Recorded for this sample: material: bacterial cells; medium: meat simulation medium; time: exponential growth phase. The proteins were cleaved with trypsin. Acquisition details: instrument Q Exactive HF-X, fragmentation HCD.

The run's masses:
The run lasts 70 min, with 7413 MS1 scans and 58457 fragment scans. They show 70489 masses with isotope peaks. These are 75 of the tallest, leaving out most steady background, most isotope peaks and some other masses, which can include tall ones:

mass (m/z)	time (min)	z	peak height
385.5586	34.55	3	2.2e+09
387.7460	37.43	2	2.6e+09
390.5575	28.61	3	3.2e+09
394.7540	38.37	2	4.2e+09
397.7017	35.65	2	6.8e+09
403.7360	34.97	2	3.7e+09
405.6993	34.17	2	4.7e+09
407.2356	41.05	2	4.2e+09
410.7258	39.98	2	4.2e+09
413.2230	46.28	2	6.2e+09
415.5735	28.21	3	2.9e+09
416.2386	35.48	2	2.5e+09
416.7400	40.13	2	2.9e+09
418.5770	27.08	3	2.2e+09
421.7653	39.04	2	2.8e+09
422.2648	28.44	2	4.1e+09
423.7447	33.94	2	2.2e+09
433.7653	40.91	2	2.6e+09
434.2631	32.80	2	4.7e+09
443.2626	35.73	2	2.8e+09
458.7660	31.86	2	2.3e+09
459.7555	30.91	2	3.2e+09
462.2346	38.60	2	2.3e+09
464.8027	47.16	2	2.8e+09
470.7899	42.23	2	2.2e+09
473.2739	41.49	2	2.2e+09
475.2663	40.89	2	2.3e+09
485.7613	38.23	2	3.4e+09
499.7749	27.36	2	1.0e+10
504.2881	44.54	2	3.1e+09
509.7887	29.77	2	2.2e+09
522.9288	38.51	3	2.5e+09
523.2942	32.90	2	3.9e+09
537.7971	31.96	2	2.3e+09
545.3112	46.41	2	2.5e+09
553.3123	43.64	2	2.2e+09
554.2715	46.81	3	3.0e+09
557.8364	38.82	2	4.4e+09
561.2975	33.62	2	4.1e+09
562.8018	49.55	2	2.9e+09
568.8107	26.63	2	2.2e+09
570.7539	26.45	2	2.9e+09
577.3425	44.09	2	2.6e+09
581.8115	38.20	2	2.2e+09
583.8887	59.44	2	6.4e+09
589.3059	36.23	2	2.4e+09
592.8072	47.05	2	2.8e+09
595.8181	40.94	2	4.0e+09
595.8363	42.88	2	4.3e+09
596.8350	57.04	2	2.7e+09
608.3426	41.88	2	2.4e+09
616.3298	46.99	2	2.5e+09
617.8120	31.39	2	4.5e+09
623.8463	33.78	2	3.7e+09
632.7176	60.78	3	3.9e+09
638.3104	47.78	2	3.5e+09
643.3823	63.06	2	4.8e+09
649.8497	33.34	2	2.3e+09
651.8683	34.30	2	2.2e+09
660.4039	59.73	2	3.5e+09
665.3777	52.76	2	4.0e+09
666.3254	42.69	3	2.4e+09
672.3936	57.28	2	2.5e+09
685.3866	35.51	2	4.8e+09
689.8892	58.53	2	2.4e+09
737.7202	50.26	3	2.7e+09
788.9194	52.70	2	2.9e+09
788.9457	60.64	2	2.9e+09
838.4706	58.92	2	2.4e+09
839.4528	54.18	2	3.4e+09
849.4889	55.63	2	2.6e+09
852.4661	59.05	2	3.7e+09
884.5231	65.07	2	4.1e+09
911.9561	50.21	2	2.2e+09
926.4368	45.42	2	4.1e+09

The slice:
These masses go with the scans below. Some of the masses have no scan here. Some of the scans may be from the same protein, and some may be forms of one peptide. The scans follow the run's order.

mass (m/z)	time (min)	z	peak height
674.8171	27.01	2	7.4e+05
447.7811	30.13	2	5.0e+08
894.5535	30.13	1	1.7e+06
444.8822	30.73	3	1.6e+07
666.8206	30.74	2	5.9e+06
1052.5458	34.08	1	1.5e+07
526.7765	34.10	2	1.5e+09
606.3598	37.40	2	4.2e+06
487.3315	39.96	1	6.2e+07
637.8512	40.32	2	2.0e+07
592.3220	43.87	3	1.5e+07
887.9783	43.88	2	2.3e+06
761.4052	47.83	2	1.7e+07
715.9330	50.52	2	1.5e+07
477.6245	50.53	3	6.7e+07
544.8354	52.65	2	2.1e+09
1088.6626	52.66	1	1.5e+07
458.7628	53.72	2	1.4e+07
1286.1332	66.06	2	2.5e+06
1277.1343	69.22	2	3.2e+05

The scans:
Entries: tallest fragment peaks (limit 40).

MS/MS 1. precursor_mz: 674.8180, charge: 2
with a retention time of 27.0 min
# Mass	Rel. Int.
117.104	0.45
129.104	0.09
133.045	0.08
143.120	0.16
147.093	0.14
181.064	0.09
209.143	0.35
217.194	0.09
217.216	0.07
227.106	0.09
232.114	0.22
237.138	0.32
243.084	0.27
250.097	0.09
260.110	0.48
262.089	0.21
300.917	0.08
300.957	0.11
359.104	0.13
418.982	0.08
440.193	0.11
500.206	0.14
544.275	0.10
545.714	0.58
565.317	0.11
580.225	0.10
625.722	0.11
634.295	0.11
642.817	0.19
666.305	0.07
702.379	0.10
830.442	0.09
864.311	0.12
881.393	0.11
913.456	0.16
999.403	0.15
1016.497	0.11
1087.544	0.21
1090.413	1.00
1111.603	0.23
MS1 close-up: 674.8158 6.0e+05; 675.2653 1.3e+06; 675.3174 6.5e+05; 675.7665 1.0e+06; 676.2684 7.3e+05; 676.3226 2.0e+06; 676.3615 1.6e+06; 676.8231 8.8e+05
Identified fragments:
y4: 565.317
y5 +H: 702.379
y6 +Q: 830.442
y8 +GE: 1016.497
y9 +A: 1087.544
y9^2: 544.275
b2 +NM[+15.9949]: 262.089
precursor-CH4SO^2: 642.817
precursor-NH3^2: 666.305
Proposed sequence: NM[+15.9949]AGEQHYNLR
Chance of being right: 90%
From: DUF2479 domain-containing protein (CNY62_01455, A0A1D2L706)

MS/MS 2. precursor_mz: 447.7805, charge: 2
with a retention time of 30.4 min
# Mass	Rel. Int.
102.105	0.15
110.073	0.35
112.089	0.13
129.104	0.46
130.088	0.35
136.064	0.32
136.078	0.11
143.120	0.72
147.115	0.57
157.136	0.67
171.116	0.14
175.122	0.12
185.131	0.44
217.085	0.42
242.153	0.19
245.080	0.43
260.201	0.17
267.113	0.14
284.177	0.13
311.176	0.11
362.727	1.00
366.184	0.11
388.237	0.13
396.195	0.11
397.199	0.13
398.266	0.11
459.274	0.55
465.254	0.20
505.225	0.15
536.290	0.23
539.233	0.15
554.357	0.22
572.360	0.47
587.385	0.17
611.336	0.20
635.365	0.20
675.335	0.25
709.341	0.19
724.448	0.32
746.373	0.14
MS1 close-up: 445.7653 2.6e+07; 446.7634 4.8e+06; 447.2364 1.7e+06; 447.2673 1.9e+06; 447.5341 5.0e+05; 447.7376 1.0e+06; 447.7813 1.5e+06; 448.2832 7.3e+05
Identified fragments:
y1 +K: 147.115
y2 +L: 260.201
y5 +EVV: 587.385
y6 +H: 724.448
y6^2: 362.727
b2 +AV: 171.116
b5 +HEV: 536.290
b6 +V: 635.365
y1-H2O: 129.104
y1-NH3: 130.088
a2: 143.120
int(VHE): 366.184
int(VHEV): 465.254
immonium H: 110.073
Proposed sequence: AVHEVVLK
Chance of being right: 99%
From: Large ribosomal subunit protein uL1 (rplA, A0A1D2KCY2)

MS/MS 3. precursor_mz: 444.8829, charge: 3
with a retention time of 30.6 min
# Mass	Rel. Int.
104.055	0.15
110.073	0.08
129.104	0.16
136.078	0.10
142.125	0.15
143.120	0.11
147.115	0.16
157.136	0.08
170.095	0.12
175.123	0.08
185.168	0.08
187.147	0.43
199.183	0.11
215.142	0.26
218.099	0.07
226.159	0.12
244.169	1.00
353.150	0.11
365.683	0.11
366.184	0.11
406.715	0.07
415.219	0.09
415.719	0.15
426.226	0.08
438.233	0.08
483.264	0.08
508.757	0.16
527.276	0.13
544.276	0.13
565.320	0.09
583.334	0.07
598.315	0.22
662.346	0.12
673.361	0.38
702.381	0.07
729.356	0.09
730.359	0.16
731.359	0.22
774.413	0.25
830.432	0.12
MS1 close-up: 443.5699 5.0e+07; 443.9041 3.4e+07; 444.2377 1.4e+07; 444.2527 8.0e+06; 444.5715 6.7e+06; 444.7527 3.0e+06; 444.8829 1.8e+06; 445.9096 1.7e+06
Relative to scan 1, this peptide measures about 15.99 Da lighter. Recurring here: that scan's y4, y5, y6 and y9^2.
Identified fragments:
y1 +R: 175.123
y4 +YNL: 565.320
y5 +H: 702.381
y6 +Q: 830.432
y6^2: 415.719
y8^2 +GE: 508.757
y9^2 +A: 544.276
a2: 218.099
immonium M: 104.055
immonium H: 110.073
immonium Y: 136.078
Proposed sequence: NMAGEQHYNLR
Chance of being right: 99%
From: DUF2479 domain-containing protein (CNY62_01455, A0A1D2L706)
Probably co-isolated: QGTTIVMATHNR (3+), giving y3 426.226, y4 527.276, y5 598.315, y6 729.356

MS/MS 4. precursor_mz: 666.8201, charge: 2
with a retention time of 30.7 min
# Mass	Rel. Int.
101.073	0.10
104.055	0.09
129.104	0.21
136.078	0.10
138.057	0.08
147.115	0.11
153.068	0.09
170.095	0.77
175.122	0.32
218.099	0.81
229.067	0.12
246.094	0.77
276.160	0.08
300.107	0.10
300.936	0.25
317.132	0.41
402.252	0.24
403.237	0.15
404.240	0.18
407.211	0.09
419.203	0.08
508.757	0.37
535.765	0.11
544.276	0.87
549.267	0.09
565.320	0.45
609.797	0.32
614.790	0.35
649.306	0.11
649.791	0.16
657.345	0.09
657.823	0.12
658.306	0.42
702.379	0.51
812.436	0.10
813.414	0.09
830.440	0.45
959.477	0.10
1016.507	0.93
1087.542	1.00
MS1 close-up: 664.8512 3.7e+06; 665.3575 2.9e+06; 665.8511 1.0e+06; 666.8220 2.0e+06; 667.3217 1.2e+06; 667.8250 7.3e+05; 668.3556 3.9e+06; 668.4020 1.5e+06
The same neutral mass as scan 3, at another charge and at about the same time. Shared peaks include scan 3's y1, y4, y5, y6, y8^2 and y9^2.
Identified fragments:
y1 +R: 175.122
y3 +NL: 402.252
y4 +Y: 565.320
y5 +H: 702.379
y6 +Q: 830.440
y7 +E: 959.477
y8 +G: 1016.507
y8^2: 508.757
y9 +A: 1087.542
y9^2: 544.276
y10^2 +M: 609.797
b2 +NM: 246.094
b3 +A: 317.132
y6-NH3: 813.414
y6-NH3^2: 407.211
y9-NH3^2: 535.765
b2-NH3: 229.067
b3-NH3: 300.107
a2: 218.099
precursor-NH3^2: 658.306
immonium Q: 101.073
immonium M: 104.055
immonium Y: 136.078
Proposed sequence: NMAGEQHYNLR
Chance of being right: 99%
From: DUF2479 domain-containing protein (CNY62_01455, A0A1D2L706)

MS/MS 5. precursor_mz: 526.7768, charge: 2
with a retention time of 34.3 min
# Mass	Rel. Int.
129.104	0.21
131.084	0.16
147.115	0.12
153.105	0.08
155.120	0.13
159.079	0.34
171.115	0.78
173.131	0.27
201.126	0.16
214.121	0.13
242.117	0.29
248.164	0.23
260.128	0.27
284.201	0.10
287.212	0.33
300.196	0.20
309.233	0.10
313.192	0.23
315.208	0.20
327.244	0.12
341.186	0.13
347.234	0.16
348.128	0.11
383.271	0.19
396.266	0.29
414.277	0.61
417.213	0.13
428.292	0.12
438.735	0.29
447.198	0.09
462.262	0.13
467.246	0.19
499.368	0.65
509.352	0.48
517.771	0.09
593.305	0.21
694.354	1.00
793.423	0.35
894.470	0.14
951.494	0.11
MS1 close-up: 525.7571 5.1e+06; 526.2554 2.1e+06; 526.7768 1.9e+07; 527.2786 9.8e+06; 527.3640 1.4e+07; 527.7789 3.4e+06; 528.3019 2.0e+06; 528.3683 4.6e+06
Identified fragments:
y1 +K: 147.115
y2 +T: 248.164
y3 +V: 347.234
y4 +D: 462.262
y5 +M: 593.305
y6 +T: 694.354
y7 +V: 793.423
y8 +T: 894.470
y9 +G: 951.494
b2 +TG: 159.079
b3 +T: 260.128
y1-H2O: 129.104
y8-H2O^2: 438.735
y9-H2O^2: 467.246
b3-H2O: 242.117
b4-H2O: 341.186
a2: 131.084
precursor-H2O^2: 517.771
int(TV-CO): 173.131
int(TV): 201.126
int(TMD): 348.128
int(VTMD): 447.198
Proposed sequence: TGTVTMDVTK
Chance of being right: 99%
From: Large ribosomal subunit protein uL1 (rplA, A0A1D2KCY2)

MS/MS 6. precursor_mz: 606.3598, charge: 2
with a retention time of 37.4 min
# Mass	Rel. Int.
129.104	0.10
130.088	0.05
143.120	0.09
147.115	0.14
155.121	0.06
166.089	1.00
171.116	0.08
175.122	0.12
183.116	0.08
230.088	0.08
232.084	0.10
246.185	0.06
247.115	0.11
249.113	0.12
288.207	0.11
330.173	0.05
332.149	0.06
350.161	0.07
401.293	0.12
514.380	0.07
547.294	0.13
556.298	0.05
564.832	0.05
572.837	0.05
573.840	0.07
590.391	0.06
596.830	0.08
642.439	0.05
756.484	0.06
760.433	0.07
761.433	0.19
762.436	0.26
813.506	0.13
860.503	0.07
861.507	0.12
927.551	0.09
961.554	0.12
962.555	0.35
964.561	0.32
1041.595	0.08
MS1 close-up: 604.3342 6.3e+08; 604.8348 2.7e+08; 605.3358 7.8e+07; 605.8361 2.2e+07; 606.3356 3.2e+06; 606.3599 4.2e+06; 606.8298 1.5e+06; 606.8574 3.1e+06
Identified fragments:
y1 +R: 175.122
y2 +I: 288.207
y3 +I: 401.293
y4 +I: 514.380
y5 +Q: 642.439
y6 +N: 756.484
y7 +G: 813.506
y8 +N: 927.551
y9 +N: 1041.595
b2 +VA: 171.116
a2: 143.120
Proposed sequence: VANNGNQIIIR
Chance of being right: 90%
From: DUF2479 domain-containing protein (CNY62_01455, A0A1D2L706)

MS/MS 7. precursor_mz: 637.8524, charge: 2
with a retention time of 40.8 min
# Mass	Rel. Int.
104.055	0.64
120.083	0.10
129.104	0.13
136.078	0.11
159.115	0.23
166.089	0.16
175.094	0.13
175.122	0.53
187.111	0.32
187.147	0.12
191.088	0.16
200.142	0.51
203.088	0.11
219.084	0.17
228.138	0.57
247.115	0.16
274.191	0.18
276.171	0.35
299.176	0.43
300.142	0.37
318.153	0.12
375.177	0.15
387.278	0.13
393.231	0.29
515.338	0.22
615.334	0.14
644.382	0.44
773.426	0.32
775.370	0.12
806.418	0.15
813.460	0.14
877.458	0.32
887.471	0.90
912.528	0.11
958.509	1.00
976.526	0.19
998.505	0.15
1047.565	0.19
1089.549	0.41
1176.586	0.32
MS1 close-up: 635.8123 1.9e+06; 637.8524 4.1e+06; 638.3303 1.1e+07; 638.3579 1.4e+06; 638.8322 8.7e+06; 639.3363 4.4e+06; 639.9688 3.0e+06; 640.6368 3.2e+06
Identified fragments:
y8: 806.418
y9 +A: 877.458
y10 +V: 976.526
y11 +A: 1047.565
b2 +NL: 228.138
b3 +A: 299.176
y1-H2O: 129.104
y9-CH4SO: 813.460
y10-CH4SO: 912.528
y10-H2O: 958.509
a2: 200.142
immonium M: 104.055
Proposed sequence: NLAVASTM[+15.9949]GPGLK
Chance of being right: 90%
From: Large ribosomal subunit protein uL1 (rplA, A0A1D2KCY2)
Probably co-isolated: VSMANEEQLVR (2+), giving y1 175.122, b2 187.111, y2 274.191, b3 318.153, y3 387.278, y4 515.338, y5 644.382, y6 773.426, y7 887.471, y9 1089.549, y10 1176.586

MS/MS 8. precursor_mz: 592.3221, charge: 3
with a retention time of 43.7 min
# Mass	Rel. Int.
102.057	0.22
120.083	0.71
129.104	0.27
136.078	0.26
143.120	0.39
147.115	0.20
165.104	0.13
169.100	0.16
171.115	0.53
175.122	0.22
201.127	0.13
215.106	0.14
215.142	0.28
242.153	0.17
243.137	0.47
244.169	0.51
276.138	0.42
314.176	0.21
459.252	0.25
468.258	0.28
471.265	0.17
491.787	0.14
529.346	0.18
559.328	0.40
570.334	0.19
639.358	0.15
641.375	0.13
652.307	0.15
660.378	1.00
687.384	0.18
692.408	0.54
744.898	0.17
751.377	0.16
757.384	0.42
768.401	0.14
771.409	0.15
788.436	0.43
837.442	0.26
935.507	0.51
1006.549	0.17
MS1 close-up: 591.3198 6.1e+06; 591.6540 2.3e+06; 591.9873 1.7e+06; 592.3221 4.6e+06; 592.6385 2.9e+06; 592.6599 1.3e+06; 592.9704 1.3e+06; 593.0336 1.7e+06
Identified fragments:
y1 +K: 147.115
y2 +P: 244.169
y5 +ATL: 529.346
y6 +Y: 692.408
b5: 471.265
b7 +PA: 639.358
b8 +E: 768.401
y1-H2O: 129.104
b2-NH3: 169.100
b8-NH3: 751.377
immonium E: 102.057
immonium Y: 136.078
Proposed sequence: GKVDAPAEESVYATLPK
Chance of being right: 90%
From: DUF2479 domain-containing protein (CNY62_01455, A0A1D2L706)

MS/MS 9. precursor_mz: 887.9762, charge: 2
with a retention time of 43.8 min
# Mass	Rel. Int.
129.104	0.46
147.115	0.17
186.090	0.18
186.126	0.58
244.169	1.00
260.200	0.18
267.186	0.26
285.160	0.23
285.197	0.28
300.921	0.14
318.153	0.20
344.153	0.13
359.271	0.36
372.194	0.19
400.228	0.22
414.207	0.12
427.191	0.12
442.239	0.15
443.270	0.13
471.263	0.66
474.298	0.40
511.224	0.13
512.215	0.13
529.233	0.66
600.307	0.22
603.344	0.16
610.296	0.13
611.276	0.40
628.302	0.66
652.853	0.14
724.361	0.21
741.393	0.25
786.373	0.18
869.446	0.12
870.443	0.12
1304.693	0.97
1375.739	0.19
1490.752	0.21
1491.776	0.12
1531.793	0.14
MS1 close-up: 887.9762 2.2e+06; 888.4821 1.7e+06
The same neutral mass as scan 8, in a different charge state and at about the same time. Recurring here: that scan's b5, y1 and y2.
Identified fragments:
y1 +K: 147.115
y2 +P: 244.169
y12: 1304.693
y12^2: 652.853
y13 +A: 1375.739
y14 +D: 1490.752
b2 +GK: 186.126
b3 +V: 285.197
b4 +D: 400.228
b5 +A: 471.263
b15: 1531.793
y1-H2O: 129.104
b3-H2O: 267.186
a5: 443.270
int(PAEE): 427.191
Proposed sequence: GKVDAPAEESVYATLPK
Chance of being right: 90%
From: DUF2479 domain-containing protein (CNY62_01455, A0A1D2L706)

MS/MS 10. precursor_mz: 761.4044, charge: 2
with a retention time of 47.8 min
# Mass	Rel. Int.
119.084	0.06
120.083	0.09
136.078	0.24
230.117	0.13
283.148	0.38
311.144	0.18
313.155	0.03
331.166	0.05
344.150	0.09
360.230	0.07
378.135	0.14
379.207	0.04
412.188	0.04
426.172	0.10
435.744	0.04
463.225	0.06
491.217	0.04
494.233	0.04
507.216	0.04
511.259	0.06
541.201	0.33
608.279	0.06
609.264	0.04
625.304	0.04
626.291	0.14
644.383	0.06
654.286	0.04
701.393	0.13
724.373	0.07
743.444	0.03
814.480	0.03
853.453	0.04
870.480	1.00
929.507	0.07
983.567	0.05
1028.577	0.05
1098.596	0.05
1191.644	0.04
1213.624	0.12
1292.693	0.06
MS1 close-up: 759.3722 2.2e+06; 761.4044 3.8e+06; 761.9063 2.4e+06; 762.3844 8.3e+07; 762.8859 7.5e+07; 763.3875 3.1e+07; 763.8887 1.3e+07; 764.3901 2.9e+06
Identified fragments:
y7: 701.393
y8 +I: 814.480
y9 +D: 929.507
y10 +V: 1028.577
y11 +Y: 1191.644
y12 +T: 1292.693
b2 +TQ: 230.117
b3 +T: 331.166
b4 +Y: 494.233
b3-H2O: 313.155
immonium Y: 136.078
Proposed sequence: TQTYVDIPLSGEAK
Chance of being right: 90%
From: DUF2479 domain-containing protein (CNY62_01455, A0A1D2L706)
Probably co-isolated: YFDDIPEANVNVK (2+), giving b2 311.144, y3 360.230, b3 426.172, b4 541.201, y6 644.383, b5 654.286, y8 870.480, y9 983.567, y10 1098.596, y11 1213.624

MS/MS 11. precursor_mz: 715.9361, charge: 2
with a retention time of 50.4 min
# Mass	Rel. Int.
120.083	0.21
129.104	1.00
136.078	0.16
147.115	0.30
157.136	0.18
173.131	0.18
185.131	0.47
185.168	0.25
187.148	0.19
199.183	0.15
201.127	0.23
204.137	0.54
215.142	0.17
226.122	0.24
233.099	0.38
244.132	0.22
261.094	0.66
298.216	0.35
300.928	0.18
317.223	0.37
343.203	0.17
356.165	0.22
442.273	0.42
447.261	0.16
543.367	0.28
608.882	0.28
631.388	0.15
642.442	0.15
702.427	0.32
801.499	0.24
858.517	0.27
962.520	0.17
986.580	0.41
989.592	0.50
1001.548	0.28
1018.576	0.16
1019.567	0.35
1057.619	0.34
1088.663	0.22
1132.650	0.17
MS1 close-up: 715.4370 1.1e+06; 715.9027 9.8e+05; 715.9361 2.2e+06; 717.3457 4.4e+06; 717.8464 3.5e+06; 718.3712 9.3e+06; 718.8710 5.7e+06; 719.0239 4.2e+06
Identified fragments:
y1 +K: 147.115
y2 +G: 204.137
y3 +I: 317.223
y9: 989.592
y10 +V: 1088.663
y11^2 +K: 608.882
b3 +VDK: 343.203
b4 +V: 442.273
b9: 1001.548
y1-H2O: 129.104
y7-NH3: 801.499
immonium F: 120.083
Proposed sequence: VDKVGNLQFIIGK
Chance of being right: 99%
From: Large ribosomal subunit protein uL1 (rplA, A0A1D2KCY2)
Probably co-isolated: EMIAGQVAALATQK (2+), giving b2 261.094, y4 447.261, y6 631.388, y7 702.427, y10 986.580, y11 1057.619

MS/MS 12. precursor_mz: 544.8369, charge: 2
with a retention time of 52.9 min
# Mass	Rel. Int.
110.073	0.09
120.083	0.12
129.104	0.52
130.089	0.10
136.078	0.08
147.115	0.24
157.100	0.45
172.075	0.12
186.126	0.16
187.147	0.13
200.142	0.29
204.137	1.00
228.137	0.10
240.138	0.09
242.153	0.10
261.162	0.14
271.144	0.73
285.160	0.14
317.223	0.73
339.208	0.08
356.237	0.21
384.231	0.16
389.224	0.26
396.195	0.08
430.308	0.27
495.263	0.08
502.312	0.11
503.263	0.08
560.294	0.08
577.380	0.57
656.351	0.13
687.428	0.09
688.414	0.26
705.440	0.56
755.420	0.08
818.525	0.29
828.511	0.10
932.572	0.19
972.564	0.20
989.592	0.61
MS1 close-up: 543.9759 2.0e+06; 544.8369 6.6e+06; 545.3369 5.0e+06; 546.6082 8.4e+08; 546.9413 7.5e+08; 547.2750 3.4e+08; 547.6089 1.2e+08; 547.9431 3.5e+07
Compared with scan 11, the neutral mass is about 342.20 Da lighter. Shared peaks include that scan's y1, y2, y3 and y9.
Identified fragments:
y1 +K: 147.115
y2 +G: 204.137
y3 +I: 317.223
y4 +I: 430.308
y5 +F: 577.380
y6 +Q: 705.440
y7 +L: 818.525
y8 +N: 932.572
y9 +G: 989.592
b2 +VG: 157.100
b3 +N: 271.144
b4 +L: 384.231
y1-NH3: 130.089
y2-H2O: 186.126
y6-NH3: 688.414
y9-NH3: 972.564
b5-NH3: 495.263
b7-NH3: 755.420
a2: 129.104
a4: 356.237
int(GN): 172.075
int(NL-CO): 200.142
int(NL): 228.137
int(LQ): 242.153
int(FI): 261.162
int(GNL): 285.160
int(LQF): 389.224
int(LQFI): 502.312
immonium F: 120.083
Proposed sequence: VGNLQFIIGK
Chance of being right: 99%
From: Large ribosomal subunit protein uL1 (rplA, A0A1D2KCY2)

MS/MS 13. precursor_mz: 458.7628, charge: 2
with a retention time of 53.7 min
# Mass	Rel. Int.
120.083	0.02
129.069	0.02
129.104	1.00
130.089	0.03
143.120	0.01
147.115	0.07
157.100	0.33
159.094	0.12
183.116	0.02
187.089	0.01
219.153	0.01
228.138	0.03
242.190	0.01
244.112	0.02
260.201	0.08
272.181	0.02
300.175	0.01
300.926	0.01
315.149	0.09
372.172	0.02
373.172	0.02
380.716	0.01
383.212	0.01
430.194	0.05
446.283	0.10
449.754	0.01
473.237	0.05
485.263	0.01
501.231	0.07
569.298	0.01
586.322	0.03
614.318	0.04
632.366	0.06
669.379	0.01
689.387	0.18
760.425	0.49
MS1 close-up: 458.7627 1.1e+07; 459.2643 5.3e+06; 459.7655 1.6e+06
Identified fragments:
y1 +K: 147.115
y2 +L: 260.201
y3 +W: 446.283
y4 +W: 632.366
y5 +G: 689.387
y6 +A: 760.425
y6^2: 380.716
b2 +GV: 157.100
b3 +A: 228.138
y1-NH3: 130.089
y2-H2O: 242.190
a2: 129.104
precursor-H2O^2: 449.754
int(AG): 129.069
int(GW): 244.112
int(WL-CO): 272.181
int(WL): 300.175
int(AGW): 315.149
int(WW): 373.172
int(GWW): 430.194
int(AGWW): 501.231
immonium W: 159.094
Proposed sequence: GVAGWWLK
Chance of being right: 99%
From: DUF2479 domain-containing protein (CNY62_01455, A0A1D2L706)

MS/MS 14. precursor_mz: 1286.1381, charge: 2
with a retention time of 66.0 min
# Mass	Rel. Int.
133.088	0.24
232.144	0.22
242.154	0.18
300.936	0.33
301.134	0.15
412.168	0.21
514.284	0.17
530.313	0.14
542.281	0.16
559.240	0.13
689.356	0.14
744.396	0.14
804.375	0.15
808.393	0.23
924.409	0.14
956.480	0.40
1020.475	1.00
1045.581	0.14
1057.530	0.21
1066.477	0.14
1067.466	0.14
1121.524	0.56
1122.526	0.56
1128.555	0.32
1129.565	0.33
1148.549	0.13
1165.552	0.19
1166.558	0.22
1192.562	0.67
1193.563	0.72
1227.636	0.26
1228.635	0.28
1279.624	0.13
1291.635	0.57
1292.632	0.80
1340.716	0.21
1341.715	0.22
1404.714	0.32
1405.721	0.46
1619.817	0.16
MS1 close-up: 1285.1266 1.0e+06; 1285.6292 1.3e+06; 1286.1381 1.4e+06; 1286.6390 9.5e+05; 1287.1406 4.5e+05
Identified fragments:
y2 +GR: 232.144
y5 +GQI: 530.313
y7 +MM[+15.9949]: 808.393
y9 +PD: 1020.475
y10 +T: 1121.524
y11 +A: 1192.562
y12 +V: 1291.635
y13 +I: 1404.714
b2 +IQ: 242.154
b5 +GGW: 542.281
b6 +F: 689.356
b7 +D: 804.375
b9 +FD: 1066.477
b10 +V: 1165.552
y7-CH4SO: 744.396
y9-CH4SO: 956.480
y10-CH4SO: 1057.530
y12-CH4SO: 1227.636
y13-CH4SO: 1340.716
a5: 514.284
int(GGW): 301.134
y10 M+1: 1122.526
b10 M+1: 1166.558
y11 M+1: 1193.563
y12-CH4SO M+1: 1228.635
y12 M+1: 1292.632
y13-CH4SO M+1: 1341.715
y13 M+1: 1405.721
Proposed sequence: IQGGWFDFDVIVATPDMM[+15.9949]GQIGR at M+2
Chance of being right: 55%
Also possible: IQGGWFDFDVIVATPDM[+15.9949]MGQIGR at M+2, probability 45%
The peaks do not settle the modification site.
From: Large ribosomal subunit protein uL1 (rplA, A0A1D2KCY2)

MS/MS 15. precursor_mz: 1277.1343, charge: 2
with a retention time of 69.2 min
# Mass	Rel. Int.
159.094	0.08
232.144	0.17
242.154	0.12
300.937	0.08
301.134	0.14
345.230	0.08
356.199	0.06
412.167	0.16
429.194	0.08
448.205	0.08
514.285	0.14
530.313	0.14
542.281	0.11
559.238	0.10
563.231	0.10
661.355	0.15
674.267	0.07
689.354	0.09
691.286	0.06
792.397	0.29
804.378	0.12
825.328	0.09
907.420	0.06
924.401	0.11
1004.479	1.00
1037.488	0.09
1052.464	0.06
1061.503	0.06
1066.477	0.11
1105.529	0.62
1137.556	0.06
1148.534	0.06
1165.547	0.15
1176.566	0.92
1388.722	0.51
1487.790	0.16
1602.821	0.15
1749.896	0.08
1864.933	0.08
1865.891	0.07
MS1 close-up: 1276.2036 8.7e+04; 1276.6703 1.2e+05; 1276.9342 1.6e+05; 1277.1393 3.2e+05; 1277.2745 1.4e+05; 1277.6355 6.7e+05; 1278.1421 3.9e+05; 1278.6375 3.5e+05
Identified fragments:
y2 +GR: 232.144
y3 +I: 345.230
y5 +GQ: 530.313
y6 +M: 661.355
y7 +M: 792.397
y8 +D: 907.420
y9 +P: 1004.479
y10 +T: 1105.529
y11 +A: 1176.566
y13 +IV: 1388.722
y14 +V: 1487.790
y15 +D: 1602.821
y16 +F: 1749.896
y17 +D: 1864.933
b2 +IQ: 242.154
b4 +GG: 356.199
b5 +W: 542.281
b6 +F: 689.354
b7 +D: 804.378
b9 +FD: 1066.477
b10 +V: 1165.547
a5: 514.285
a10: 1137.556
int(GGW): 301.134
int(QGGW): 429.194
int(GGWF): 448.205
immonium W: 159.094
Proposed sequence: IQGGWFDFDVIVATPDMMGQIGR
Chance of being right: 99%
From: Large ribosomal subunit protein uL1 (rplA, A0A1D2KCY2)

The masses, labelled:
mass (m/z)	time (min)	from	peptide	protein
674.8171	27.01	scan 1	NM[+15.9949]AGEQHYNLR	DUF2479 domain-containing protein (A0A1D2L706)
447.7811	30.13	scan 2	AVHEVVLK	rplA
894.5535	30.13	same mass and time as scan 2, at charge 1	AVHEVVLK	rplA
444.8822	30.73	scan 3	NMAGEQHYNLR	DUF2479 domain-containing protein (A0A1D2L706)
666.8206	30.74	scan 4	NMAGEQHYNLR	DUF2479 domain-containing protein (A0A1D2L706)
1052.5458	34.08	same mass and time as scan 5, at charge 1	TGTVTMDVTK	rplA
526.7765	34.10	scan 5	TGTVTMDVTK	rplA
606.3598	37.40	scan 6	VANNGNQIIIR	DUF2479 domain-containing protein (A0A1D2L706)
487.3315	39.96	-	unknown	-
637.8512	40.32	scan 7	NLAVASTM[+15.9949]GPGLK	rplA
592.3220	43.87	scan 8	GKVDAPAEESVYATLPK	DUF2479 domain-containing protein (A0A1D2L706)
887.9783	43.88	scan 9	GKVDAPAEESVYATLPK	DUF2479 domain-containing protein (A0A1D2L706)
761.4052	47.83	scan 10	TQTYVDIPLSGEAK	DUF2479 domain-containing protein (A0A1D2L706)
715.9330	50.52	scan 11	VDKVGNLQFIIGK	rplA
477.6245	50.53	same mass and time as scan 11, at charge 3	VDKVGNLQFIIGK	rplA
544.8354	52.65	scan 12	VGNLQFIIGK	rplA
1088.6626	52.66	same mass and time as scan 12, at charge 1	VGNLQFIIGK	rplA
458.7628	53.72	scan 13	GVAGWWLK	DUF2479 domain-containing protein (A0A1D2L706)
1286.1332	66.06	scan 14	IQGGWFDFDVIVATPDMM[+15.9949]GQIGR at M+2 (site uncertain)	rplA
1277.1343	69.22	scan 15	IQGGWFDFDVIVATPDMMGQIGR	rplA

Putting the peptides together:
- Scans 1, 3, 4, 6, 8, 9, 10 and 13: 5 peptides of DUF2479 domain-containing protein (CNY62_01455, A0A1D2L706). These scans cover residues 557-567, 643-650, 695-708 and 714-741 of its 797 residues.
- Scans 2, 5, 7, 11, 12, 14 and 15: 6 peptides of Large ribosomal subunit protein uL1 (rplA, A0A1D2KCY2). These scans cover residues 104-126, 142-151, 165-177, 191-198 and 211-223 of its 230 residues.